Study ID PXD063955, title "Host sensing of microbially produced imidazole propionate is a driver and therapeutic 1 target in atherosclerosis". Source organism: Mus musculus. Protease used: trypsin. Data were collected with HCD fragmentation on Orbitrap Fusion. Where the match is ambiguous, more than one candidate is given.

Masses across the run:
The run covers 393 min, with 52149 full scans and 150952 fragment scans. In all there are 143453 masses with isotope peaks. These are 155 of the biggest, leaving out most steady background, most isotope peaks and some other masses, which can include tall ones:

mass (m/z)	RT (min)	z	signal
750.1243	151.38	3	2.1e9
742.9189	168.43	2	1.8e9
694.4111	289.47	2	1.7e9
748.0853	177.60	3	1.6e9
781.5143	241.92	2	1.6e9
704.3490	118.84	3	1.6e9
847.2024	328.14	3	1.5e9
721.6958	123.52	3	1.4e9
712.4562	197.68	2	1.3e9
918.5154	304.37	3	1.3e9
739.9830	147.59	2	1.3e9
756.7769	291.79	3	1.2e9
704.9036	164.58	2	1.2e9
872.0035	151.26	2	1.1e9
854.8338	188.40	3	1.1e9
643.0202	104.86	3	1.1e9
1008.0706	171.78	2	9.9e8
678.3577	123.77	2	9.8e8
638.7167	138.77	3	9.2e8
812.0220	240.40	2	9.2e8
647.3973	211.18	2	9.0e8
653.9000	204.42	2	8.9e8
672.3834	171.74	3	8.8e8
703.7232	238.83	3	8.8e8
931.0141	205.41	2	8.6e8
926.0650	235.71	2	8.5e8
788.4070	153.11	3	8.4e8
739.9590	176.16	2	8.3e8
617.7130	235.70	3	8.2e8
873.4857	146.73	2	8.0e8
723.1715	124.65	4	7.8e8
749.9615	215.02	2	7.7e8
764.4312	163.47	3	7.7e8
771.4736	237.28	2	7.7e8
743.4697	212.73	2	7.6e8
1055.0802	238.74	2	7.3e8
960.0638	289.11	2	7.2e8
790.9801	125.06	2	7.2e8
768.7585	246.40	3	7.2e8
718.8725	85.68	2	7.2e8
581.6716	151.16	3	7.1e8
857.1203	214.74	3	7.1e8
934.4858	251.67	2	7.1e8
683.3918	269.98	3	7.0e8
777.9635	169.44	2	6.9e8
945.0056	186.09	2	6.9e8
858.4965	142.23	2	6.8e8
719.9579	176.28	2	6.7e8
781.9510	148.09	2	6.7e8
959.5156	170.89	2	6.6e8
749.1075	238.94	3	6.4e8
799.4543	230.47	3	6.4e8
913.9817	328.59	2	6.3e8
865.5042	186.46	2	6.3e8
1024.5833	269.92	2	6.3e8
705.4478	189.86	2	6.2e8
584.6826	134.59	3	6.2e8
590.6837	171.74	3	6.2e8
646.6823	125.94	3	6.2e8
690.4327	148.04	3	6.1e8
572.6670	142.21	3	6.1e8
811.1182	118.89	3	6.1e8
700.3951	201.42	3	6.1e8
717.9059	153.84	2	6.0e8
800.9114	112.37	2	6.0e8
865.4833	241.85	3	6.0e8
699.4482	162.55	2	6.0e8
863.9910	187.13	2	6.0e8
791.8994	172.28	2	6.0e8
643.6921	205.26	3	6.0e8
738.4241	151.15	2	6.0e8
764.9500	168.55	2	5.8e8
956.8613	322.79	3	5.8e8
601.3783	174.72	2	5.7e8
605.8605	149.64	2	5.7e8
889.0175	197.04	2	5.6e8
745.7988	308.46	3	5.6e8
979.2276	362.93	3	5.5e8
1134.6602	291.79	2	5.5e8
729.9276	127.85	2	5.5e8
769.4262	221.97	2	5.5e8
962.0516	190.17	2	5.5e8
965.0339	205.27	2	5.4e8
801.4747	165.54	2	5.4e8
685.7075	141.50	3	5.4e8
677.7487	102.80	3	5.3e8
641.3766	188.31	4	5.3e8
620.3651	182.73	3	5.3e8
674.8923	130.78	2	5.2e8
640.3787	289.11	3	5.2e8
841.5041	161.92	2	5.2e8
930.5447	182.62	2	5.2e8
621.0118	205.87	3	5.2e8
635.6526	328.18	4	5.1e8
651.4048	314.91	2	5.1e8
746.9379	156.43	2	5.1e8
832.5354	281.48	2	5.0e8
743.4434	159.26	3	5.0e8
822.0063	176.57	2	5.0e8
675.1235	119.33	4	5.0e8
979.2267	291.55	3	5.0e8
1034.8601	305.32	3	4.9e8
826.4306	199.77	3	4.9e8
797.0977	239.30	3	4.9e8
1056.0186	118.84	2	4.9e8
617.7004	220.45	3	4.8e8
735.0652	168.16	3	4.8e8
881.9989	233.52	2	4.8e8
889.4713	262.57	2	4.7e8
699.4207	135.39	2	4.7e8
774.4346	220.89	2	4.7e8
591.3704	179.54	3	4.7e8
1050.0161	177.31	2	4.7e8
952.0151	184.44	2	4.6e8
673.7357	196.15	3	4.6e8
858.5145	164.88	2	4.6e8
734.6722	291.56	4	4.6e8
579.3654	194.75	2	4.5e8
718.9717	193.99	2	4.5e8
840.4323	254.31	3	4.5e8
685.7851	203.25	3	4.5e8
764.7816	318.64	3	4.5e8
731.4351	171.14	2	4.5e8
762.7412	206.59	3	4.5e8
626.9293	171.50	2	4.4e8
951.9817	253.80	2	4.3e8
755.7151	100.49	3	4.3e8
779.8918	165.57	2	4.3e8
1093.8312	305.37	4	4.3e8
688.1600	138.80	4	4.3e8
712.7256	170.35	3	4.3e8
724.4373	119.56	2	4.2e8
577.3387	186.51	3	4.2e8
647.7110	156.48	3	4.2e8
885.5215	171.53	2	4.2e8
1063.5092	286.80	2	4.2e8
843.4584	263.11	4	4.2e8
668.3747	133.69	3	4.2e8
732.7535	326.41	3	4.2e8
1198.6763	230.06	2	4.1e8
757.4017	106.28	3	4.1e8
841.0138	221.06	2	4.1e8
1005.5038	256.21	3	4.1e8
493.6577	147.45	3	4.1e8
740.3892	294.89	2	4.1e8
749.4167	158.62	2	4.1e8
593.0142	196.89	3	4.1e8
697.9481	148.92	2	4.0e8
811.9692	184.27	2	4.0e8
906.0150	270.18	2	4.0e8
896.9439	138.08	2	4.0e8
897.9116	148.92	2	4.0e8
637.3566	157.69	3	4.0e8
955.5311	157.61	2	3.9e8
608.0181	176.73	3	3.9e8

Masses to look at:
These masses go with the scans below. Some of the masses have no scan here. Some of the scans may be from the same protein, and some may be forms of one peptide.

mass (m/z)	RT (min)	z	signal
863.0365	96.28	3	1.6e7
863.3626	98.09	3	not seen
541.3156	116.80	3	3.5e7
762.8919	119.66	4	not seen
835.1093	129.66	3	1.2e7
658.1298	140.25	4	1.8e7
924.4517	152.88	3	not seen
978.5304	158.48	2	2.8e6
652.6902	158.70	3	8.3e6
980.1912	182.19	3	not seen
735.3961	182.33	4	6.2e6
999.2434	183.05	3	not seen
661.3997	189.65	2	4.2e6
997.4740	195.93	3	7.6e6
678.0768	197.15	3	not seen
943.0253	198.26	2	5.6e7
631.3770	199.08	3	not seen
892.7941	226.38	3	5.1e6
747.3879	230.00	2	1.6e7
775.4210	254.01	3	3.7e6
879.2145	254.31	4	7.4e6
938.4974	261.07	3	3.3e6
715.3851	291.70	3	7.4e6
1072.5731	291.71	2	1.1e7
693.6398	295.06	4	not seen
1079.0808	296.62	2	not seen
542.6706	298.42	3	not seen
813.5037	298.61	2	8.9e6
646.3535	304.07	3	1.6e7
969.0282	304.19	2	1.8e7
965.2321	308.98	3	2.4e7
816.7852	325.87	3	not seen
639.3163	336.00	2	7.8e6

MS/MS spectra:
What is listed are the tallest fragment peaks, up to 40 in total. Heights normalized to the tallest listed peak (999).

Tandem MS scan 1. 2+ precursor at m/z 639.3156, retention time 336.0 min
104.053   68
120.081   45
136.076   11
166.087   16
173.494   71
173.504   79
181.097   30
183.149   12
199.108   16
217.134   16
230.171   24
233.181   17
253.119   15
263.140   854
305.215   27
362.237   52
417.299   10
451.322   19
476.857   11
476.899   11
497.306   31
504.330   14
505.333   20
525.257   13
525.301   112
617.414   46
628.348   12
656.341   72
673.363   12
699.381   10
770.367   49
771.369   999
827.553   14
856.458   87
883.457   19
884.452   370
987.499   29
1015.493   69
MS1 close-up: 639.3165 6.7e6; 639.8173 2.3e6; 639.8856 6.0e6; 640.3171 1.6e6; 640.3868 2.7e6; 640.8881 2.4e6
Interpretation: [+304.2071]-GYMDLMPF
Reliability: almost certain
Source protein: Thioredoxin-like protein 1 (Txnl1, Q8CDN6)
Fragment assignments:
y1+: 166.087
y2+: 263.140
b1+: 362.237
b2+: 525.301
b3+: 656.341
b4+: 771.369
b5+: 884.452
b6+: 1015.493
a2+: 497.306
a3+: 628.348
a5+: 856.458
a6+: 987.499
immonium M: 104.053
immonium F: 120.081
immonium Y: 136.076
intact tag: 305.215

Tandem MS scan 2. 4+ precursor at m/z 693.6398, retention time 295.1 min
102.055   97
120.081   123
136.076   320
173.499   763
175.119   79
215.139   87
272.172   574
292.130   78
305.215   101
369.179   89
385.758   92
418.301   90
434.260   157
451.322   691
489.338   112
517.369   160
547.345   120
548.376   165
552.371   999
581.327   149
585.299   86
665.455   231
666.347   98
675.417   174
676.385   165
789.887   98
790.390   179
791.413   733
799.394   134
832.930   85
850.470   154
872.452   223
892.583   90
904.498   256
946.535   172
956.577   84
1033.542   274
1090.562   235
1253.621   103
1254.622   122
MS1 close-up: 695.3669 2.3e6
Interpretation: [+304.2071]-ELEDLEGYQNTIVAGGLITK[+304.2071]
Reliability: almost certain
Source protein: Pre-mRNA-processing factor 40 homolog A (Prpf40a, Q9R1C7)
Fragment assignments:
y1+: 451.322
y2+: 552.371
y3+: 665.455
y6+: 892.583
b1+: 434.260
b2+: 547.345
b3+: 676.385
b4+: 791.413
b5+: 904.498
b6+: 1033.542
b7+: 1090.562
b8+: 1253.621
TI internal: 215.139
YQ internal: 292.130
immonium E: 102.055
immonium Y: 136.076
intact tag: 305.215
b8+ M+1: 1254.622

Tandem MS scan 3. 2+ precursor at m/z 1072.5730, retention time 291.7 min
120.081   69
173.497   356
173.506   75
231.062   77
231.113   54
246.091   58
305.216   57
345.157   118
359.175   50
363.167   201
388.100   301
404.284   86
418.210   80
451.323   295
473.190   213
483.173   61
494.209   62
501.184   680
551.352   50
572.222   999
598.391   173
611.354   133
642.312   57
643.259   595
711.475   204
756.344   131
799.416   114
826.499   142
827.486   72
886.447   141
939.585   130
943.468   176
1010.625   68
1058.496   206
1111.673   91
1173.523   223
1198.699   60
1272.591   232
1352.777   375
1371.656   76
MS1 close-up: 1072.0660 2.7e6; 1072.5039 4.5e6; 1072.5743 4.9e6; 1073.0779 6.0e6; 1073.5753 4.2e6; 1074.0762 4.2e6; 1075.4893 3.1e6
Interpretation: FTNMLGQPGSTALDLFK[+304.2071]
Reliability: almost certain
Source protein: Pre-mRNA-processing factor 40 homolog A (Prpf40a, Q9R1C7)
Fragment assignments:
y1+: 451.323
y2+: 598.391
y3+: 711.475
y4+: 826.499
y5+: 939.585
y6+: 1010.625
y7+: 1111.673
y8+: 1198.699
y10+: 1352.777
b3+: 363.167
b4+: 494.209
b2-H2O+: 231.113
b3-H2O+: 345.157
NML internal: 359.175
immonium F: 120.081
intact tag: 305.216

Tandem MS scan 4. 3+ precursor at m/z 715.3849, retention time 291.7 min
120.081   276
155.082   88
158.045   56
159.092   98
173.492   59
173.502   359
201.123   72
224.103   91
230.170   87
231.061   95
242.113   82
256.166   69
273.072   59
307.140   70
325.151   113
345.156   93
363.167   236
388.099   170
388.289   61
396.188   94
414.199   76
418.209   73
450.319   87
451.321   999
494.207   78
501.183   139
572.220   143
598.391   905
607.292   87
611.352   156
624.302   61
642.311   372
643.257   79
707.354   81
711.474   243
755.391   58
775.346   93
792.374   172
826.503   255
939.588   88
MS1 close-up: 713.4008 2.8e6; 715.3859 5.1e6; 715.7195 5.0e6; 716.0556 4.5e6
The same neutral mass as scan 3, at another charge and at about the same time. Shared peaks include scan 3's b3+, b4+, y1+, y2+, y3+, y4+ and y5+.
Interpretation: FTNMLGQPGSTALDLFK[+304.2071]
Reliability: almost certain
Source protein: Pre-mRNA-processing factor 40 homolog A (Prpf40a, Q9R1C7)
Fragment assignments:
y1+: 451.321
y2+: 598.391
y3+: 711.474
y4+: 826.503
y5+: 939.588
b3+: 363.167
b4+: 494.207
b5+: 607.292
b7+: 792.374
b3-H2O+: 345.156
b7-NH3+: 775.346
PG internal: 155.082
PGS-H2O internal: 224.103
PGS internal: 242.113
PGSTA internal: 414.199
immonium F: 120.081

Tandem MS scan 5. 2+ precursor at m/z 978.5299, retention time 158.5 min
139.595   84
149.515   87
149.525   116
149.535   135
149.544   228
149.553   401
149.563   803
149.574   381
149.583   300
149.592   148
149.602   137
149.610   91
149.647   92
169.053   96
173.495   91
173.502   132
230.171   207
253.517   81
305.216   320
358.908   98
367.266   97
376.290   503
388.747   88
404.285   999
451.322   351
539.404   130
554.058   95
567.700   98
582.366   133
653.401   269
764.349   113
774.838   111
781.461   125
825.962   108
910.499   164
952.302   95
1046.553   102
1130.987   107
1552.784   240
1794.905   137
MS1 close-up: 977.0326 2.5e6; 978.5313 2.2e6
Interpretation: [+304.2071]-VPSNASWEQAMK[+304.2071]
Reliability: almost certain
Source protein: Pre-mRNA-processing factor 40 homolog A (Prpf40a, Q9R1C7) (or a close relative)
Fragment assignments:
y1+: 451.322
y2+: 582.366
y3+: 653.401
y4+: 781.461
y5+: 910.499
y11+: 1552.784
b1+: 404.285
a1+: 376.290
intact tag: 305.216

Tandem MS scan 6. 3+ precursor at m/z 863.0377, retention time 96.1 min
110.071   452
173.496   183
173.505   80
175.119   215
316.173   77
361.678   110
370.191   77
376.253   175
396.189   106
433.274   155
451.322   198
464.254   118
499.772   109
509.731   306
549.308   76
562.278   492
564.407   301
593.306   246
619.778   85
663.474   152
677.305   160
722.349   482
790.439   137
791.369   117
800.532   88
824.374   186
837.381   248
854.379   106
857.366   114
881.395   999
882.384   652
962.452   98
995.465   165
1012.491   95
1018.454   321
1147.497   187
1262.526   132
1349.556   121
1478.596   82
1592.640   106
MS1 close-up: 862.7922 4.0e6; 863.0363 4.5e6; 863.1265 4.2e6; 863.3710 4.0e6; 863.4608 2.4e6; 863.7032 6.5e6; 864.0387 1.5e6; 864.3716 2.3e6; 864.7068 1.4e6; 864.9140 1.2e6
Interpretation: [+304.2071]-AGC[+57.0215]EC[+57.0215]LNESDEHGFDNC[+57.0215]LR
Reliability: almost certain
Source protein: Thioredoxin-like protein 1 (Txnl1, Q8CDN6)
Fragment assignments:
y1+: 175.119
y4+: 562.278
y5+: 677.305
y6+: 824.374
y7+: 881.395
y8+: 1018.454
y8++: 509.731
y9+: 1147.497
y10+: 1262.526
y11+: 1349.556
y12+: 1478.596
y13+: 1592.640
b1+: 376.253
b2+: 433.274
b3+: 593.306
b4+: 722.349
b5+: 882.384
b6+: 995.465
a5+: 854.379
precursor-NH3+++: 857.366
immonium H: 110.071

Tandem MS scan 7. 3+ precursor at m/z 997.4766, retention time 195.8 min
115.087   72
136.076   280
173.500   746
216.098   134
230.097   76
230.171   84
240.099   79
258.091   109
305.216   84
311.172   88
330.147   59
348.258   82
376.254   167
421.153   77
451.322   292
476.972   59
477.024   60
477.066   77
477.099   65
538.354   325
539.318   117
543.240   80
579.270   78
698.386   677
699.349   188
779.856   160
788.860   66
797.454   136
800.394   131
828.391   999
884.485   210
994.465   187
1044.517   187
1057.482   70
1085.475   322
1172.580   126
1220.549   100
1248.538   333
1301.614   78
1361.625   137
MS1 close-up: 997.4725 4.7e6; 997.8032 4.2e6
Interpretation: [+304.2071]-AYC[+57.0215]EPC[+57.0215]YINTLEQC[+57.0215]SVC[+57.0215]SK[+304.2071]
Reliability: almost certain
Source protein: Lipoma-preferred partner homolog (Lpp, Q8BFW7)
Fragment assignments:
y1+: 451.322
y2+: 538.354
y3+: 698.386
y4+: 797.454
y5+: 884.485
y6+: 1044.517
y7+: 1172.580
y8+: 1301.614
b1+: 376.254
b2+: 539.318
b3+: 699.349
b4+: 828.391
b6+: 1085.475
b7+: 1248.538
b8+: 1361.625
a1+: 348.258
a4+: 800.394
a6+: 1057.482
a7+: 1220.549
NT internal: 216.098
PC[+57.0215]-CO internal: 230.097
PC[+57.0215] internal: 258.091
PC[+57.0215]Y internal: 421.153
immonium Y: 136.076
intact tag: 305.216

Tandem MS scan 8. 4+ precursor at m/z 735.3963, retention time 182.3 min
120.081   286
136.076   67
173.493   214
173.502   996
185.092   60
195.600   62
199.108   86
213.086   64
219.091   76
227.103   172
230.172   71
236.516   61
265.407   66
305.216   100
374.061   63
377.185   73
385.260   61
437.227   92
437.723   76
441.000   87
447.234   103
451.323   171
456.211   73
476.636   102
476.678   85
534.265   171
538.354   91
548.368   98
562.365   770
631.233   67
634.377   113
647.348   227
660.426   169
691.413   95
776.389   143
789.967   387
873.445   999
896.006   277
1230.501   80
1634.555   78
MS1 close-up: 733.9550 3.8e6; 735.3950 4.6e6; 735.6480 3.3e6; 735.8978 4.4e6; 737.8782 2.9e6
Interpretation: [+304.2071]-MVGVK[+304.2071]PVGSDPDFQPELSGAGSR
Reliability: highly likely
Source protein: Thioredoxin-like protein 1 (Txnl1, Q8CDN6)
Fragment assignments:
y5+: 447.234
y6+: 534.265
y7+: 647.348
y8+: 776.389
y9+: 873.445
y9++: 437.227
b4+: 691.413
b5++: 562.365
b7++: 660.426
b10++: 789.967
b12++: 896.006
DP-CO internal: 185.092
PE-CO internal: 199.108
DP internal: 213.086
PE internal: 227.103
PVGSD internal: 456.211
immonium F: 120.081
intact tag: 305.216

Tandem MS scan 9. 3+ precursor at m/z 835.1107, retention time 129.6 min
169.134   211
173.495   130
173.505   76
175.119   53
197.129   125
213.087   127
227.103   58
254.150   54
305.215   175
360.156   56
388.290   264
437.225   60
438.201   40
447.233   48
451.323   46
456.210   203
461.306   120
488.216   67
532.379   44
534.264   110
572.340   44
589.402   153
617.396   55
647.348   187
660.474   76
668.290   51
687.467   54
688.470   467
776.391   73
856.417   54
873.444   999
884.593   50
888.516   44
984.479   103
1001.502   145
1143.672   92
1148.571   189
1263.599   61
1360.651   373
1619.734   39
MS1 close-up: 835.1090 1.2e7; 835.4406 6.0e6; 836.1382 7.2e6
Against scan 8, this peptide measures about 435.25 Da lighter. Recurring here: scan 8's y5+, y6+, y7+, y8+, y9+ and y9++. Shifted by that mass, divided by the ion's charge: that scan's b10++ to 572.340 (b9++ here).
Interpretation: VGVK[+304.2071]PVGSDPDFQPELSGAGSR
Reliability: almost certain
Source protein: Thioredoxin-like protein 1 (Txnl1, Q8CDN6)
Fragment assignments:
y1+: 175.119
y5+: 447.233
y6+: 534.264
y7+: 647.348
y8+: 776.391
y9+: 873.444
y9++: 437.225
y10+: 1001.502
y11+: 1148.571
y12+: 1263.599
y13+: 1360.651
y16+: 1619.734
b4+: 688.470
b6+: 884.593
b9+: 1143.672
b9++: 572.340
y9-NH3+: 856.417
y10-NH3+: 984.479
a4+: 660.474
PV-CO internal: 169.134
PV internal: 197.129
DP internal: 213.087
PE internal: 227.103
PVG internal: 254.150
PDF internal: 360.156
PVGSD internal: 456.210
PDFQ internal: 488.216
VK[+304.2071] internal: 532.379
GVK[+304.2071] internal: 589.402
intact tag: 305.215

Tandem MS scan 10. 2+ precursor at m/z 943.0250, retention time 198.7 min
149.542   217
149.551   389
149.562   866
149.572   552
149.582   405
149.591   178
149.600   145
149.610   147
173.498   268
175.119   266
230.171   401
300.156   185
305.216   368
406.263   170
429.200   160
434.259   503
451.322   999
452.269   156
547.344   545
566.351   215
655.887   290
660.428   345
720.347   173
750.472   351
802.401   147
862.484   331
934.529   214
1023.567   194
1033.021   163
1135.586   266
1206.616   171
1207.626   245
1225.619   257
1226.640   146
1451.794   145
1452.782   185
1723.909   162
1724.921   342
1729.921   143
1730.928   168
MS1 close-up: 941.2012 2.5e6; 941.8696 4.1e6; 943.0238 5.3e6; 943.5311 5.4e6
Interpretation: unknown

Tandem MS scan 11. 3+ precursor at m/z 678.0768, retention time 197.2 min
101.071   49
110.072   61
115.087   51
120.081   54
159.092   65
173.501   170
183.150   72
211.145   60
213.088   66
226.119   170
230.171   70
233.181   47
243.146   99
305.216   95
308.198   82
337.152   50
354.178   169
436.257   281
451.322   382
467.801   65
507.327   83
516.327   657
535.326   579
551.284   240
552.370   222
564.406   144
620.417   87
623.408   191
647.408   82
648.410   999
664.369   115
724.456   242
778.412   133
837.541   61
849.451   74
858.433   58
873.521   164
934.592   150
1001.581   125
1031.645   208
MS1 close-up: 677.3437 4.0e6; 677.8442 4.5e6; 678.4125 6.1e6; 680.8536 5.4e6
Interpretation: [+304.2071]-MVIPQQPPLTATK[+304.2071]
Reliability: almost certain
Source protein: Lipoma-preferred partner homolog (Lpp, Q8BFW7)
Fragment assignments:
y1+: 451.322
y2+: 552.370
y3+: 623.408
y4+: 724.456
y5+: 837.541
y6+: 934.592
y6++: 467.801
y7+: 1031.645
y7++: 516.327
b1+: 436.257
b2+: 535.326
b3+: 648.410
b5+: 873.521
b6+: 1001.581
a2+: 507.327
a3+: 620.417
IP-CO internal: 183.150
IP internal: 211.145
PQ internal: 226.119
PPL internal: 308.198
PQQ internal: 354.178
immonium Q: 101.071
intact tag: 305.216

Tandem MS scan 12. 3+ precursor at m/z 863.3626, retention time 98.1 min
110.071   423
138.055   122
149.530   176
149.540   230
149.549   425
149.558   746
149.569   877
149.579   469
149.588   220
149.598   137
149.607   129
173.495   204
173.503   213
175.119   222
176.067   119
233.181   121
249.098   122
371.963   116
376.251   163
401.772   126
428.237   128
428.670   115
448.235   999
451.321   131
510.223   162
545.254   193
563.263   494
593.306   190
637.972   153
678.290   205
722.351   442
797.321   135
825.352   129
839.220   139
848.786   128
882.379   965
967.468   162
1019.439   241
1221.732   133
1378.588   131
Compared with scan 6, this peptide measures about 0.97 Da heavier. The peaks in common include that scan's b1+, b3+, b4+, b5+ and y1+. Shifted by that mass, divided by the ion's charge: that scan's y4+ to 563.263, y5+ to 678.290, y6+ to 825.352, y8+ to 1019.439, y8++ to 510.223.
Interpretation: [+304.2071]-AGC[+57.0215]EC[+57.0215]LNESDEHGFDN[+0.9840]C[+57.0215]LR
Reliability: almost certain
Source protein: Thioredoxin-like protein 1 (Txnl1, Q8CDN6)
Fragment assignments:
y1+: 175.119
y3+: 448.235
y4+: 563.263
y5+: 678.290
y6+: 825.352
y8+: 1019.439
y8++: 510.223
y13++: 797.321
b1+: 376.251
b3+: 593.306
b4+: 722.351
b5+: 882.379
y4-H2O+: 545.254
immonium H: 110.071

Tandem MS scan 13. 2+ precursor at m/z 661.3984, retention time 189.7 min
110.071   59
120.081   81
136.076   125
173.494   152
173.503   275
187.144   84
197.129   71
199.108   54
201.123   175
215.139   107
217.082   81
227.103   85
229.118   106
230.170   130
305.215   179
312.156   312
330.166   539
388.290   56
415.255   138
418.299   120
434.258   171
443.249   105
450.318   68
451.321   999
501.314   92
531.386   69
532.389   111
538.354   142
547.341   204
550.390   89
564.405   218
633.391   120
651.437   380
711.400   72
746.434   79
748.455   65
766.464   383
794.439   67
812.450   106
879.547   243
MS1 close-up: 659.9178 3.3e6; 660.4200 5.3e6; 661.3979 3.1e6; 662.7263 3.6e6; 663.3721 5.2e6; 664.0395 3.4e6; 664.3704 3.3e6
Interpretation: ITDILDSIK[+304.2071]
Reliability: almost certain
Source protein: Carbonic anhydrase 13 (Ca13, Q9D6N1)
Fragment assignments:
y1+: 451.321
y2+: 564.405
y3+: 651.437
y4+: 766.464
y5+: 879.547
b2+: 215.139
b3+: 330.166
b4+: 443.249
y4-H2O+: 748.455
b2-H2O+: 197.129
b3-H2O+: 312.156
a2+: 187.144
a4+: 415.255
SI internal: 201.123
TD internal: 217.082
DI internal: 229.118
intact tag: 305.215

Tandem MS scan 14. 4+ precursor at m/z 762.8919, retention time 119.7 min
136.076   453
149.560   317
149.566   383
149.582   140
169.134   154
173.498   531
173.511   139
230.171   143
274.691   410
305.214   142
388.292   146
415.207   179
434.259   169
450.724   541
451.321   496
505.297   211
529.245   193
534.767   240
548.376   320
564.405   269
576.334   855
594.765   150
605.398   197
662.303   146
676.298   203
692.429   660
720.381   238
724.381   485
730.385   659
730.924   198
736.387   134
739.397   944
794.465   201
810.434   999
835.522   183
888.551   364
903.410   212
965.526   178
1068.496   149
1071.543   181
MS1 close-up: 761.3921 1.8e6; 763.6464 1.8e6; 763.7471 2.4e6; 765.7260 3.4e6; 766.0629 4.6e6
Interpretation: [+304.2071]-EAAYAPPASGNQNHPGMYPVSGPK[+304.2071]
Reliability: highly likely
Source protein: Lipoma-preferred partner homolog (Lpp, Q8BFW7)
Fragment assignments:
y1+: 451.321
y2+: 548.376
y2++: 274.691
y3+: 605.398
y4+: 692.429
y6+: 888.551
y18++: 1071.543
b1+: 434.259
b2+: 505.297
b3+: 576.334
b4+: 739.397
b5+: 810.434
immonium Y: 136.076
intact tag: 305.214

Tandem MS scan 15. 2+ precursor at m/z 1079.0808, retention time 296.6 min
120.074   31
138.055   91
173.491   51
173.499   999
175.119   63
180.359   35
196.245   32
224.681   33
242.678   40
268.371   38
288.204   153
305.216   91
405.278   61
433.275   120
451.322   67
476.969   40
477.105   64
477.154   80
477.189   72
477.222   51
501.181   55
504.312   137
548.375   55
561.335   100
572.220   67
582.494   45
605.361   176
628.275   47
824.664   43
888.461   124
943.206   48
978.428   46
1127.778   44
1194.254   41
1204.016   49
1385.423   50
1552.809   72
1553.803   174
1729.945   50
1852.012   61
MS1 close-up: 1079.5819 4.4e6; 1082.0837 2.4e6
Interpretation: [+304.2071]-QATPPIELDAVWEDIR
Reliability: highly likely
Source protein: Pre-mRNA-processing factor 40 homolog A (Prpf40a, Q9R1C7)
Fragment assignments:
y1+: 175.119
y2+: 288.204
y7+: 888.461
y13+: 1552.809
b1+: 433.275
b2+: 504.312
b3+: 605.361
a1+: 405.278
intact tag: 305.216

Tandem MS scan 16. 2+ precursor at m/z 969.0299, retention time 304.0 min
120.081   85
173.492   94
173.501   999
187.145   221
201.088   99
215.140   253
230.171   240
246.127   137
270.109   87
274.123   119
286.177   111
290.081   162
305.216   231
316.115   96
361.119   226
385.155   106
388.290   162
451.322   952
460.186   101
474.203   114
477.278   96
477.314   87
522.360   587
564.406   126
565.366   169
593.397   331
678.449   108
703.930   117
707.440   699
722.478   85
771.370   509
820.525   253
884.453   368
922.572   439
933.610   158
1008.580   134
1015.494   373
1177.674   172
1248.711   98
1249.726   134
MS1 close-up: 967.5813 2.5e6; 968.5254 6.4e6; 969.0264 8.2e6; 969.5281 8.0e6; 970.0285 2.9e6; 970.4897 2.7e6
Against scan 1, this peptide measures about 659.43 Da heavier. The peaks in common include scan 1's b4+, b5+ and b6+. Moved by the same mass: scan 1's y2+ to 922.572 (y5+ here).
Interpretation: [+304.2071]-GYMDLMPFINK[+304.2071]
Reliability: almost certain
Source protein: Thioredoxin-like protein 1 (Txnl1, Q8CDN6)
Fragment assignments:
y1+: 451.322
y2+: 565.366
y3+: 678.449
y5+: 922.572
b4+: 771.370
b5+: 884.453
b6+: 1015.494
immonium F: 120.081
intact tag: 305.216

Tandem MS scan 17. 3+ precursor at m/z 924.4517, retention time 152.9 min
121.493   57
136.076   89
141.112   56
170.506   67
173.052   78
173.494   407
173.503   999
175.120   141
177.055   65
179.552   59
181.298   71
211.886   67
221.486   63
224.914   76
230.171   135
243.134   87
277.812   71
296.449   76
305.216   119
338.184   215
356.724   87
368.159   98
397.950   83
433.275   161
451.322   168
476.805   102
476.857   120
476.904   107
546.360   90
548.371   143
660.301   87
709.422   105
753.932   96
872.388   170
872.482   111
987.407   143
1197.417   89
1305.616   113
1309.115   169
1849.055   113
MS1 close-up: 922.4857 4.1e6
Interpretation: [+304.2071]-QIYYSDK[+304.2071]YDDEEFEYR
Reliability: almost certain
Source protein: Cyclin-dependent kinases regulatory subunit 1 (Cks1b, P61025)
Fragment assignments:
y1+: 175.120
y2+: 338.184
y6+: 872.388
y7+: 987.407
b1+: 433.275
b2+: 546.360
b3+: 709.422
b4+: 872.482
b7++: 753.932
immonium Y: 136.076
intact tag: 305.216

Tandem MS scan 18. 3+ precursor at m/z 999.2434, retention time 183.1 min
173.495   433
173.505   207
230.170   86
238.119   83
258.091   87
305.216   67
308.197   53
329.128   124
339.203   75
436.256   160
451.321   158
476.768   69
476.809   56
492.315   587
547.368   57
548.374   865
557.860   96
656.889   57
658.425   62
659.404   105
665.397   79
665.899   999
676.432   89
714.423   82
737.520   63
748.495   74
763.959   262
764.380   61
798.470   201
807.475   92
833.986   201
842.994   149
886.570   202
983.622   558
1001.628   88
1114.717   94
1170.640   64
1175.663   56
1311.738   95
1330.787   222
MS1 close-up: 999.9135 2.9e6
Interpretation: [+304.2071]-K[+304.2071]TYITDPVSAPC[+57.0215]APPLQPK[+304.2071]
Reliability: almost certain
Source protein: Lipoma-preferred partner homolog (Lpp, Q8BFW7)
Fragment assignments:
y1+: 451.321
y2+: 548.374
y3+: 676.432
y5+: 886.570
y6+: 983.622
y6++: 492.315
y9+: 1311.738
b1+: 737.520
b3+: 1001.628
b4+: 1114.717
b4++: 557.860
b6+: 1330.787
b6++: 665.899
b7++: 714.423
b8++: 763.959
b9++: 807.475
b10++: 842.994
y3-H2O+: 658.425
y3-NH3+: 659.404
b6-H2O++: 656.889
b9-H2O++: 798.470
b10-H2O++: 833.986
PC[+57.0215] internal: 258.091
PPL internal: 308.197
APC[+57.0215] internal: 329.128
PLQ internal: 339.203
PPLQ internal: 436.256
intact tag: 305.216

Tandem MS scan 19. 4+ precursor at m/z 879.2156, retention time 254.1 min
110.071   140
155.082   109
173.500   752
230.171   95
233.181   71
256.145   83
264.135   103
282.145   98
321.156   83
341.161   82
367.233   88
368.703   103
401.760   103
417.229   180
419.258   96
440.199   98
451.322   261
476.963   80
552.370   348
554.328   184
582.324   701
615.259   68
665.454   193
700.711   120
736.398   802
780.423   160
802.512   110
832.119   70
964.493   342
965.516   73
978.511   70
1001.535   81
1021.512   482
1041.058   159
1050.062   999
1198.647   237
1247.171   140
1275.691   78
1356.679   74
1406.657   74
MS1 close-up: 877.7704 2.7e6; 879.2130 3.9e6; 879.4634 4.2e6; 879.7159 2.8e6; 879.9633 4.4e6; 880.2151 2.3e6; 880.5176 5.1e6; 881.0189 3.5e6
Interpretation: [+304.2071]-GGYPGPMGPPSIPPSFRPEDELEHLTK[+304.2071]
Reliability: highly likely
Source protein: Lipoma-preferred partner homolog (Lpp, Q8BFW7)
Fragment assignments:
y1+: 451.322
y2+: 552.370
y3+: 665.454
y4+: 802.512
y4++: 401.760
y14++: 1001.535
y15++: 1050.062
y18++: 1198.647
y19++: 1247.171
y20++: 1275.691
b2+: 419.258
b3+: 582.324
b5+: 736.398
b7+: 964.493
b8+: 1021.512
b23++: 1356.679
y15-H2O++: 1041.058
a3+: 554.328
PG internal: 155.082
PPS-H2O internal: 264.135
PPS internal: 282.145
PGPMG internal: 440.199
immonium H: 110.071

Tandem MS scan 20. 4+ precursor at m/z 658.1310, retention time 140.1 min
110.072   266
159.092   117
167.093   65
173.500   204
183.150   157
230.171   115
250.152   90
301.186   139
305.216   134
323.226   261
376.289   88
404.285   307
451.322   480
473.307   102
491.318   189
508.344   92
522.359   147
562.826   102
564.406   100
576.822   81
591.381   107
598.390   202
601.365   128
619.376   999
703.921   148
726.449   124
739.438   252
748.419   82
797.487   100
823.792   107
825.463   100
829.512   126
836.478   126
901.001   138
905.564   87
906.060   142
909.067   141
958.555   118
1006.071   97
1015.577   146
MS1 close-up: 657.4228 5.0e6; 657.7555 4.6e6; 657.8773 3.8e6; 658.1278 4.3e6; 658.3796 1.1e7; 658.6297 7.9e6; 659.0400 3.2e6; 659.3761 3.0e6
Interpretation: [+304.2071]-VSTFSGRSPPVPPPNK[+304.2071]TPR
Reliability: about even
Source protein: Histone-lysine N-methyltransferase 2B (Kmt2b, O08550), if the peptide is right
Fragment assignments:
y10++: 703.921
b1+: 404.285
b2+: 491.318
b4+: 739.438
b2-H2O+: 473.307
a1+: 376.289
intact tag: 305.216

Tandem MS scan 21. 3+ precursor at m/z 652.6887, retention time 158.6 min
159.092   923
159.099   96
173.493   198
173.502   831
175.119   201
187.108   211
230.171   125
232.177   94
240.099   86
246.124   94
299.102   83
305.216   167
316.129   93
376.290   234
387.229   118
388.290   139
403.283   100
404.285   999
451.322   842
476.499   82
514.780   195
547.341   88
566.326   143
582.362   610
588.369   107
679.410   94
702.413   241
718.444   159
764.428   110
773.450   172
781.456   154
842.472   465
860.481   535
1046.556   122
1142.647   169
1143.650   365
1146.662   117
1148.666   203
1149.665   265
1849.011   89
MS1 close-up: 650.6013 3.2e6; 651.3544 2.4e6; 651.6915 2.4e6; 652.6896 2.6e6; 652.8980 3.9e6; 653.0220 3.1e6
The same neutral mass as scan 5, at another charge and at about the same time. Shared peaks include that scan's b1+, y1+, y2+ and y4+.
Interpretation: [+304.2071]-VPSNASWEQAMK[+304.2071]
Reliability: almost certain
Source protein: Pre-mRNA-processing factor 40 homolog A (Prpf40a, Q9R1C7) (or a close relative)
Fragment assignments:
y1+: 451.322
y2+: 582.362
y4+: 781.456
b1+: 404.285
b3+: 588.369
b4+: 702.413
b5+: 773.450
b6+: 860.481
b7+: 1046.556
y4-NH3+: 764.428
b6-H2O+: 842.472
a1+: 376.290
WE internal: 316.129
immonium W: 159.092
intact tag: 305.216

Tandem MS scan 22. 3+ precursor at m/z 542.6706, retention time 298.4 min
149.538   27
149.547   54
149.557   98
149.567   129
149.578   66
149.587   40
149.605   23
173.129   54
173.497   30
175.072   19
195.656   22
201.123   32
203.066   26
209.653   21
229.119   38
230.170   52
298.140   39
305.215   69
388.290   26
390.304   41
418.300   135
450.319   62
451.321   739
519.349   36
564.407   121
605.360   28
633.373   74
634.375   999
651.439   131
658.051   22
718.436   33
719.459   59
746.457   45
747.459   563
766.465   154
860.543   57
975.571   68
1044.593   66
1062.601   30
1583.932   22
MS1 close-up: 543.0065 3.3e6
Against scan 13, this peptide measures about 304.21 Da heavier. Shared peaks include scan 13's y1+, y2+, y3+ and y4+. Shifted by that mass: that scan's b2+ to 519.349, b3+ to 634.375, b4+ to 747.459.
Interpretation: [+304.2071]-ITDILDSIK[+304.2071]
Reliability: almost certain
Source protein: Carbonic anhydrase 13 (Ca13, Q9D6N1)
Fragment assignments:
y1+: 451.321
y2+: 564.407
y3+: 651.439
y4+: 766.465
b1+: 418.300
b2+: 519.349
b3+: 634.375
b4+: 747.459
b5+: 860.543
b6+: 975.571
b7+: 1062.601
b7-H2O+: 1044.593
a1+: 390.304
SI-CO internal: 173.129
DS-CO internal: 175.072
SI internal: 201.123
DS internal: 203.066
DI internal: 229.119
intact tag: 305.215

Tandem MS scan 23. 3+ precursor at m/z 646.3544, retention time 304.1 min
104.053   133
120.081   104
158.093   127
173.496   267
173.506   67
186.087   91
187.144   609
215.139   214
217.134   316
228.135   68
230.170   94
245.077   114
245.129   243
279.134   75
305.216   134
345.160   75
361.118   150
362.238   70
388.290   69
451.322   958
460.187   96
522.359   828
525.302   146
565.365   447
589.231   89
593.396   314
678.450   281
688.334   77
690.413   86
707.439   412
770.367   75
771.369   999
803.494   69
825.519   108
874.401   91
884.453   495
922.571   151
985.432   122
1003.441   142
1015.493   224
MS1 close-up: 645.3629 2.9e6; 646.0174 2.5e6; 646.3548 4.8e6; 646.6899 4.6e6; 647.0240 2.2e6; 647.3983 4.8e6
Same neutral mass as scan 16, at another charge and at about the same time. The peaks in common include scan 16's b4+, b5+, b6+, y1+, y2+, y3+ and y5+.
Interpretation: [+304.2071]-GYMDLMPFINK[+304.2071]
Reliability: almost certain
Source protein: Thioredoxin-like protein 1 (Txnl1, Q8CDN6)
Fragment assignments:
y1+: 451.322
y2+: 565.365
y3+: 678.450
y4+: 825.519
y5+: 922.571
b1+: 362.238
b2+: 525.302
b4+: 771.369
b5+: 884.453
b6+: 1015.493
PF-CO internal: 217.134
IN internal: 228.135
PF internal: 245.129
immonium M: 104.053
immonium F: 120.081
intact tag: 305.216

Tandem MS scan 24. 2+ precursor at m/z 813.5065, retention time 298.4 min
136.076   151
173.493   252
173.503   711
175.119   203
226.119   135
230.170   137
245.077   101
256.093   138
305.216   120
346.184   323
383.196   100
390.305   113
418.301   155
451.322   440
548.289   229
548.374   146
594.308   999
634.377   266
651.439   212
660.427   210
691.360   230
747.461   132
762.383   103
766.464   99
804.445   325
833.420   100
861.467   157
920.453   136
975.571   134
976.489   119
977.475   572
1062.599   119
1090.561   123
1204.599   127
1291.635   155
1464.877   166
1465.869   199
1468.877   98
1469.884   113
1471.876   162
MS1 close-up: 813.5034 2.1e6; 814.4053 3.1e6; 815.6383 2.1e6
The same neutral mass as scan 22, at another charge and at about the same time. Shared peaks include scan 22's b1+, b3+, b4+, b6+, b7+, y1+, y3+ and y4+.
Interpretation: [+304.2071]-ITDILDSIK[+304.2071]
Reliability: almost certain
Source protein: Carbonic anhydrase 13 (Ca13, Q9D6N1)
Fragment assignments:
y1+: 451.322
y3+: 651.439
y4+: 766.464
b1+: 418.301
b3+: 634.377
b4+: 747.461
b6+: 975.571
b7+: 1062.599
a1+: 390.305
intact tag: 305.216
Another precursor seems to contribute: [+304.2071]-SSDPLGDTASNLGSAVDELMR, charge 3, m/z 813.74; its peaks: y1+ 175.119, y4+ 548.289, b3+ 594.308, b4+ 691.360, y6+ 762.383, b5+ 804.445, y7+ 833.420, b6+ 861.467, y8+ 920.453, b7+ 976.489, y9+ 977.475, y10+ 1090.561, y11+ 1204.599, y12+ 1291.635

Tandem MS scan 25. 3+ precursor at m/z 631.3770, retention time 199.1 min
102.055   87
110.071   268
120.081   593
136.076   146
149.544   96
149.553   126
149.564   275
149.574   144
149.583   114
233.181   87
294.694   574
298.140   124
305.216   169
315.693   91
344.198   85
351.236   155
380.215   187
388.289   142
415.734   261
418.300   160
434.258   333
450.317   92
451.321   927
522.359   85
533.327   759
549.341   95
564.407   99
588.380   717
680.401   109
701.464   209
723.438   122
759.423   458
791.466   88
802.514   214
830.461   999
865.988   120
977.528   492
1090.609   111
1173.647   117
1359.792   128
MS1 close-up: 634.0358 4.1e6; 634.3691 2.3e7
Interpretation: [+304.2071]-EVPEAFLTLHK[+304.2071]
Reliability: almost certain
Source protein: Alpha-ketoglutarate-dependent dioxygenase FTO (Fto, Q8BGW1)
Fragment assignments:
y1+: 451.321
y2+: 588.380
y2++: 294.694
y3+: 701.464
y3++: 351.236
y4+: 802.514
y9+: 1359.792
y9++: 680.401
b1+: 434.258
b2+: 533.327
b4+: 759.423
b5+: 830.461
b6+: 977.528
b7+: 1090.609
b8-H2O+: 1173.647
PEA internal: 298.140
immonium E: 102.055
immonium H: 110.071
immonium F: 120.081
intact tag: 305.216

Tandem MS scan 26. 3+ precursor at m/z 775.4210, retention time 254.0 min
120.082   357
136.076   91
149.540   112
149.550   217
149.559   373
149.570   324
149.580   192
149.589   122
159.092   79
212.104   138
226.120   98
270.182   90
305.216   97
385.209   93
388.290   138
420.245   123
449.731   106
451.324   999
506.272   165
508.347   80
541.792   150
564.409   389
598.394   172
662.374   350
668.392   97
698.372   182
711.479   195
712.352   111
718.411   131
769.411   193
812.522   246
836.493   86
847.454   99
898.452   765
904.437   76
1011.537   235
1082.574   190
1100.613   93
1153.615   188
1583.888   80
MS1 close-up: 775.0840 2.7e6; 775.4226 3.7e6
Interpretation: [+304.2071]-YTEAEIAAAC[+57.0215]QTFLK[+304.2071]
Reliability: almost certain
Source protein: Alpha-ketoglutarate-dependent dioxygenase FTO (Fto, Q8BGW1)
Fragment assignments:
y1+: 451.324
y2+: 564.409
y3+: 711.479
y4+: 812.522
y6+: 1100.613
b3+: 698.372
b4+: 769.411
b5+: 898.452
b6+: 1011.537
b7+: 1082.574
b8+: 1153.615
AEIA internal: 385.209
immonium F: 120.082
immonium Y: 136.076
intact tag: 305.216

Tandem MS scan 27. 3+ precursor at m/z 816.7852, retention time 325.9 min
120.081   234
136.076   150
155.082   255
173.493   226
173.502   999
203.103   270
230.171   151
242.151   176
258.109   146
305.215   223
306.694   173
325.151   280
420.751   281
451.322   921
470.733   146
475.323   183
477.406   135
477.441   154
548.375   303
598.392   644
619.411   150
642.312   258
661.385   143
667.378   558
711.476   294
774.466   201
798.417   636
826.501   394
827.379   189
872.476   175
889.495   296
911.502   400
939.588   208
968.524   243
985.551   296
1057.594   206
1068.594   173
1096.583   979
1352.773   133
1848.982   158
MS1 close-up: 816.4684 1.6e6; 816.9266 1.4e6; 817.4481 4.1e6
Relative to scan 4, the neutral mass is about 304.20 Da heavier. Recurring here: that scan's y1+, y2+, y3+, y4+ and y5+. Moved by the same mass: scan 4's b3+ to 667.378, b4+ to 798.417, b5+ to 911.502, b7+ to 1096.583.
Interpretation: [+304.2071]-FTNMLGQPGSTALDLFK[+304.2071]
Reliability: almost certain
Source protein: Pre-mRNA-processing factor 40 homolog A (Prpf40a, Q9R1C7)
Fragment assignments:
y1+: 451.322
y2+: 598.392
y3+: 711.476
y4+: 826.501
y5+: 939.588
y10+: 1352.773
b3+: 667.378
b4+: 798.417
b5+: 911.502
b6+: 968.524
b7+: 1096.583
a7+: 1068.594
PG internal: 155.082
immonium F: 120.081
intact tag: 305.215

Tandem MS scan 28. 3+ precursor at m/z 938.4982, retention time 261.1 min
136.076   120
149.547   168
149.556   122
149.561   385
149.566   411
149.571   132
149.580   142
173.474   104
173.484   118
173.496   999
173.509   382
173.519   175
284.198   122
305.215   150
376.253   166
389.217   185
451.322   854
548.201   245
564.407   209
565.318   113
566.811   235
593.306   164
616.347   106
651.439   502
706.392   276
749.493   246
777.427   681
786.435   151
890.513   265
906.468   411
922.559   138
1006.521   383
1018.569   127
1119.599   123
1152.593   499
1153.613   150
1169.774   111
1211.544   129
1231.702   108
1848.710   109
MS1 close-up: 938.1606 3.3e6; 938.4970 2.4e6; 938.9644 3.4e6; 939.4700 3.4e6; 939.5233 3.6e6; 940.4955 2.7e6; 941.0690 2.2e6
Interpretation: [+304.2071]-C[+57.0215]QLALQNVLNDSDDGDVSLK[+304.2071] as its M+1 isotope
Reliability: highly likely
Source protein: Alpha-ketoglutarate-dependent dioxygenase FTO (Fto, Q8BGW1)
Fragment assignments:
y1+: 451.322
y2+: 564.407
y3+: 651.439
y6+: 922.559
b2+: 593.306
b3+: 706.392
b4+: 777.427
b5+: 890.513
b6+: 1018.569
intact tag: 305.215

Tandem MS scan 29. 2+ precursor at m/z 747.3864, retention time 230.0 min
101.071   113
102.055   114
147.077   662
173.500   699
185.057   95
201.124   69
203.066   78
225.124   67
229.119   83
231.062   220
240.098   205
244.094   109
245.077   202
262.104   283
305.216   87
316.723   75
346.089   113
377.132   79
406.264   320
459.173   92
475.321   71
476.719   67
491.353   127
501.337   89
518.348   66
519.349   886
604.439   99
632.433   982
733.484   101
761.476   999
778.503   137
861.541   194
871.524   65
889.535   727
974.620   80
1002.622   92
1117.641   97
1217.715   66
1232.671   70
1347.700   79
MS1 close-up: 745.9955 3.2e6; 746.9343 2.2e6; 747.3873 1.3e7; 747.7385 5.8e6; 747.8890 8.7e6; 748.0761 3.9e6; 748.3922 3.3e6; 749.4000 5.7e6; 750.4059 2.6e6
Interpretation: [+304.2071]-TLLEQLDDDQ
Reliability: almost certain
Source protein: Pre-mRNA-processing factor 40 homolog A (Prpf40a, Q9R1C7)
Fragment assignments:
y1+: 147.077
y2+: 262.104
y3+: 377.132
b1+: 406.264
b2+: 519.349
b3+: 632.433
b4+: 761.476
b5+: 889.535
b6+: 1002.622
b7+: 1117.641
b8+: 1232.671
b9+: 1347.700
y2-H2O+: 244.094
y2-NH3+: 245.077
b2-H2O+: 501.337
b5-H2O+: 871.524
a2+: 491.353
a3+: 604.439
a4+: 733.484
a5+: 861.541
a6+: 974.620
LD-CO internal: 201.124
DD-CO internal: 203.066
LD internal: 229.119
DD internal: 231.062
DDD internal: 346.089
LDDD internal: 459.173
immonium Q: 101.071
immonium E: 102.055
intact tag: 305.216

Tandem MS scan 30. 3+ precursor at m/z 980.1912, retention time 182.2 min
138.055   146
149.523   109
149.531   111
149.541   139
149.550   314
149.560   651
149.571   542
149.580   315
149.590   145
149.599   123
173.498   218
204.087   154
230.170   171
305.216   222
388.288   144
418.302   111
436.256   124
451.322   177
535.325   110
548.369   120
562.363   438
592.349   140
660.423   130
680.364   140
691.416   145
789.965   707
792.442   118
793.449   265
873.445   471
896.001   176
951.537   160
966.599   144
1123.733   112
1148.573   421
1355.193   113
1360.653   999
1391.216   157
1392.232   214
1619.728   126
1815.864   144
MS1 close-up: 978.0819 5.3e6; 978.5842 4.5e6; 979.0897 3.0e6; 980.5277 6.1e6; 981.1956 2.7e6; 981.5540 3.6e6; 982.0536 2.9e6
Same neutral mass as scan 8, at another charge and at about the same time. The peaks in common include scan 8's b4+, b5++, b7++, b10++, b12++ and y9+.
Interpretation: [+304.2071]-MVGVK[+304.2071]PVGSDPDFQPELSGAGSR
Reliability: highly likely
Source protein: Thioredoxin-like protein 1 (Txnl1, Q8CDN6)
Fragment assignments:
y9+: 873.445
y11+: 1148.573
y13+: 1360.653
y16+: 1619.728
y18+: 1815.864
b1+: 436.256
b2+: 535.325
b3+: 592.349
b4+: 691.416
b5++: 562.363
b7++: 660.423
b10++: 789.965
b12++: 896.001
intact tag: 305.216

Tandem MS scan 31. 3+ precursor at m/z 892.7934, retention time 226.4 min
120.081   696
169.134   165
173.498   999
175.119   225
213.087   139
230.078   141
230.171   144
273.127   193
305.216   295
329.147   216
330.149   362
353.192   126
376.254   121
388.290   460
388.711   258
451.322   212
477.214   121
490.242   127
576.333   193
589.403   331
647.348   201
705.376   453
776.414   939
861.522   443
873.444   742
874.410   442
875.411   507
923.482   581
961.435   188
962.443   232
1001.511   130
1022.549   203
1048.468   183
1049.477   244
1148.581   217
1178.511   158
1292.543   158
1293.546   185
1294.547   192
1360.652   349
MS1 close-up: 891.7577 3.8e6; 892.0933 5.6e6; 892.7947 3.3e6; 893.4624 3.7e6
Compared with scan 30, this peptide measures about 262.19 Da lighter. The peaks in common include that scan's y9+, y11+ and y13+. Moved by the same mass: scan 30's b2+ to 273.127, b3+ to 330.149.
Interpretation: [+42.0106]-MVGVK[+304.2071]PVGSDPDFQPELSGAGSR
Reliability: highly likely
Source protein: Thioredoxin-like protein 1 (Txnl1, Q8CDN6)
Fragment assignments:
y1+: 175.119
y7+: 647.348
y9+: 873.444
y10+: 1001.511
y11+: 1148.581
y13+: 1360.652
b2+: 273.127
b3+: 330.149
b5+: 861.522
GVK[+304.2071] internal: 589.403
immonium F: 120.081
intact tag: 305.216

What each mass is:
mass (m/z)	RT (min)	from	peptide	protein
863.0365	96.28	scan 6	[+304.2071]-AGC[+57.0215]EC[+57.0215]LNESDEHGFDNC[+57.0215]LR	Txnl1
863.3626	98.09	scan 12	[+304.2071]-AGC[+57.0215]EC[+57.0215]LNESDEHGFDN[+0.9840]C[+57.0215]LR	Txnl1
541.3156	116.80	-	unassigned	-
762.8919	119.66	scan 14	[+304.2071]-EAAYAPPASGNQNHPGMYPVSGPK[+304.2071]	Lpp
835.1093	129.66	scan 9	VGVK[+304.2071]PVGSDPDFQPELSGAGSR	Txnl1
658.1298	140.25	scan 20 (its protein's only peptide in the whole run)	[+304.2071]-VSTFSGRSPPVPPPNK[+304.2071]TPR (uncertain)	Kmt2b, if the peptide is right (rests on one peptide)
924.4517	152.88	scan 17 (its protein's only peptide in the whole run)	[+304.2071]-QIYYSDK[+304.2071]YDDEEFEYR	Cks1b (rests on one peptide)
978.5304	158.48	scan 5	[+304.2071]-VPSNASWEQAMK[+304.2071]	Prpf40a (or a close relative)
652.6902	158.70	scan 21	[+304.2071]-VPSNASWEQAMK[+304.2071]	Prpf40a (or a close relative)
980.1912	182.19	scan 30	[+304.2071]-MVGVK[+304.2071]PVGSDPDFQPELSGAGSR	Txnl1
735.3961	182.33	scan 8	[+304.2071]-MVGVK[+304.2071]PVGSDPDFQPELSGAGSR	Txnl1
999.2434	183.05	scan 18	[+304.2071]-K[+304.2071]TYITDPVSAPC[+57.0215]APPLQPK[+304.2071]	Lpp
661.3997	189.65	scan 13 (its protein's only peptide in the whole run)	ITDILDSIK[+304.2071]	Ca13 (rests on one peptide)
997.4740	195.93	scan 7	[+304.2071]-AYC[+57.0215]EPC[+57.0215]YINTLEQC[+57.0215]SVC[+57.0215]SK[+304.2071]	Lpp
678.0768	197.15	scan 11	[+304.2071]-MVIPQQPPLTATK[+304.2071]	Lpp
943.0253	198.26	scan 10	unassigned	-
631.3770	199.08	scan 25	[+304.2071]-EVPEAFLTLHK[+304.2071]	Fto
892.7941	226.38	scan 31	[+42.0106]-MVGVK[+304.2071]PVGSDPDFQPELSGAGSR	Txnl1
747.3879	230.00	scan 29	[+304.2071]-TLLEQLDDDQ	Prpf40a
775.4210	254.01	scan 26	[+304.2071]-YTEAEIAAAC[+57.0215]QTFLK[+304.2071]	Fto
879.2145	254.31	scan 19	[+304.2071]-GGYPGPMGPPSIPPSFRPEDELEHLTK[+304.2071]	Lpp
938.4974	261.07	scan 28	[+304.2071]-C[+57.0215]QLALQNVLNDSDDGDVSLK[+304.2071] as its M+1 isotope	Fto
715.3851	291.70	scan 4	FTNMLGQPGSTALDLFK[+304.2071]	Prpf40a
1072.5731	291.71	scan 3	FTNMLGQPGSTALDLFK[+304.2071]	Prpf40a
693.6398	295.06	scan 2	[+304.2071]-ELEDLEGYQNTIVAGGLITK[+304.2071]	Prpf40a
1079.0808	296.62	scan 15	[+304.2071]-QATPPIELDAVWEDIR	Prpf40a
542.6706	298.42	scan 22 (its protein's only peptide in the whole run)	[+304.2071]-ITDILDSIK[+304.2071]	Ca13 (rests on one peptide)
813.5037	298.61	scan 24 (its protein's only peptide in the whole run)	[+304.2071]-ITDILDSIK[+304.2071]	Ca13 (rests on one peptide)
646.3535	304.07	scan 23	[+304.2071]-GYMDLMPFINK[+304.2071]	Txnl1
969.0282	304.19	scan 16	[+304.2071]-GYMDLMPFINK[+304.2071]	Txnl1
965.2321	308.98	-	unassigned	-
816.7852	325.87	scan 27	[+304.2071]-FTNMLGQPGSTALDLFK[+304.2071]	Prpf40a
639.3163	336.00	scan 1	[+304.2071]-GYMDLMPF	Txnl1

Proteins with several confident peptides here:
- Scans 1, 6, 8, 9, 12, 16, 23, 30 and 31: 5 peptides of Thioredoxin-like protein 1 (Txnl1, Q8CDN6). These scans cover residues 1-23 and 122-151 of its 289 residues.
- Scans 2, 3, 4, 5, 15, 21, 27 and 29: 5 peptides of Pre-mRNA-processing factor 40 homolog A (Prpf40a, Q9R1C7). These scans cover residues 214-233, 405-416, 642-658, 752-767 and 944-953 of its 953 residues. 1 of the peptides could also come from a close relative.
- Scans 7, 11, 14, 18 and 19: 5 peptides of Lipoma-preferred partner homolog (Lpp, Q8BFW7). These scans cover residues 165-177, 330-399 and 464-482 of its 613 residues.
- Scans 25, 26 and 28: 3 peptides of Alpha-ketoglutarate-dependent dioxygenase FTO (Fto, Q8BGW1). These scans cover residues 64-74, 127-141 and 335-354 of its 502 residues.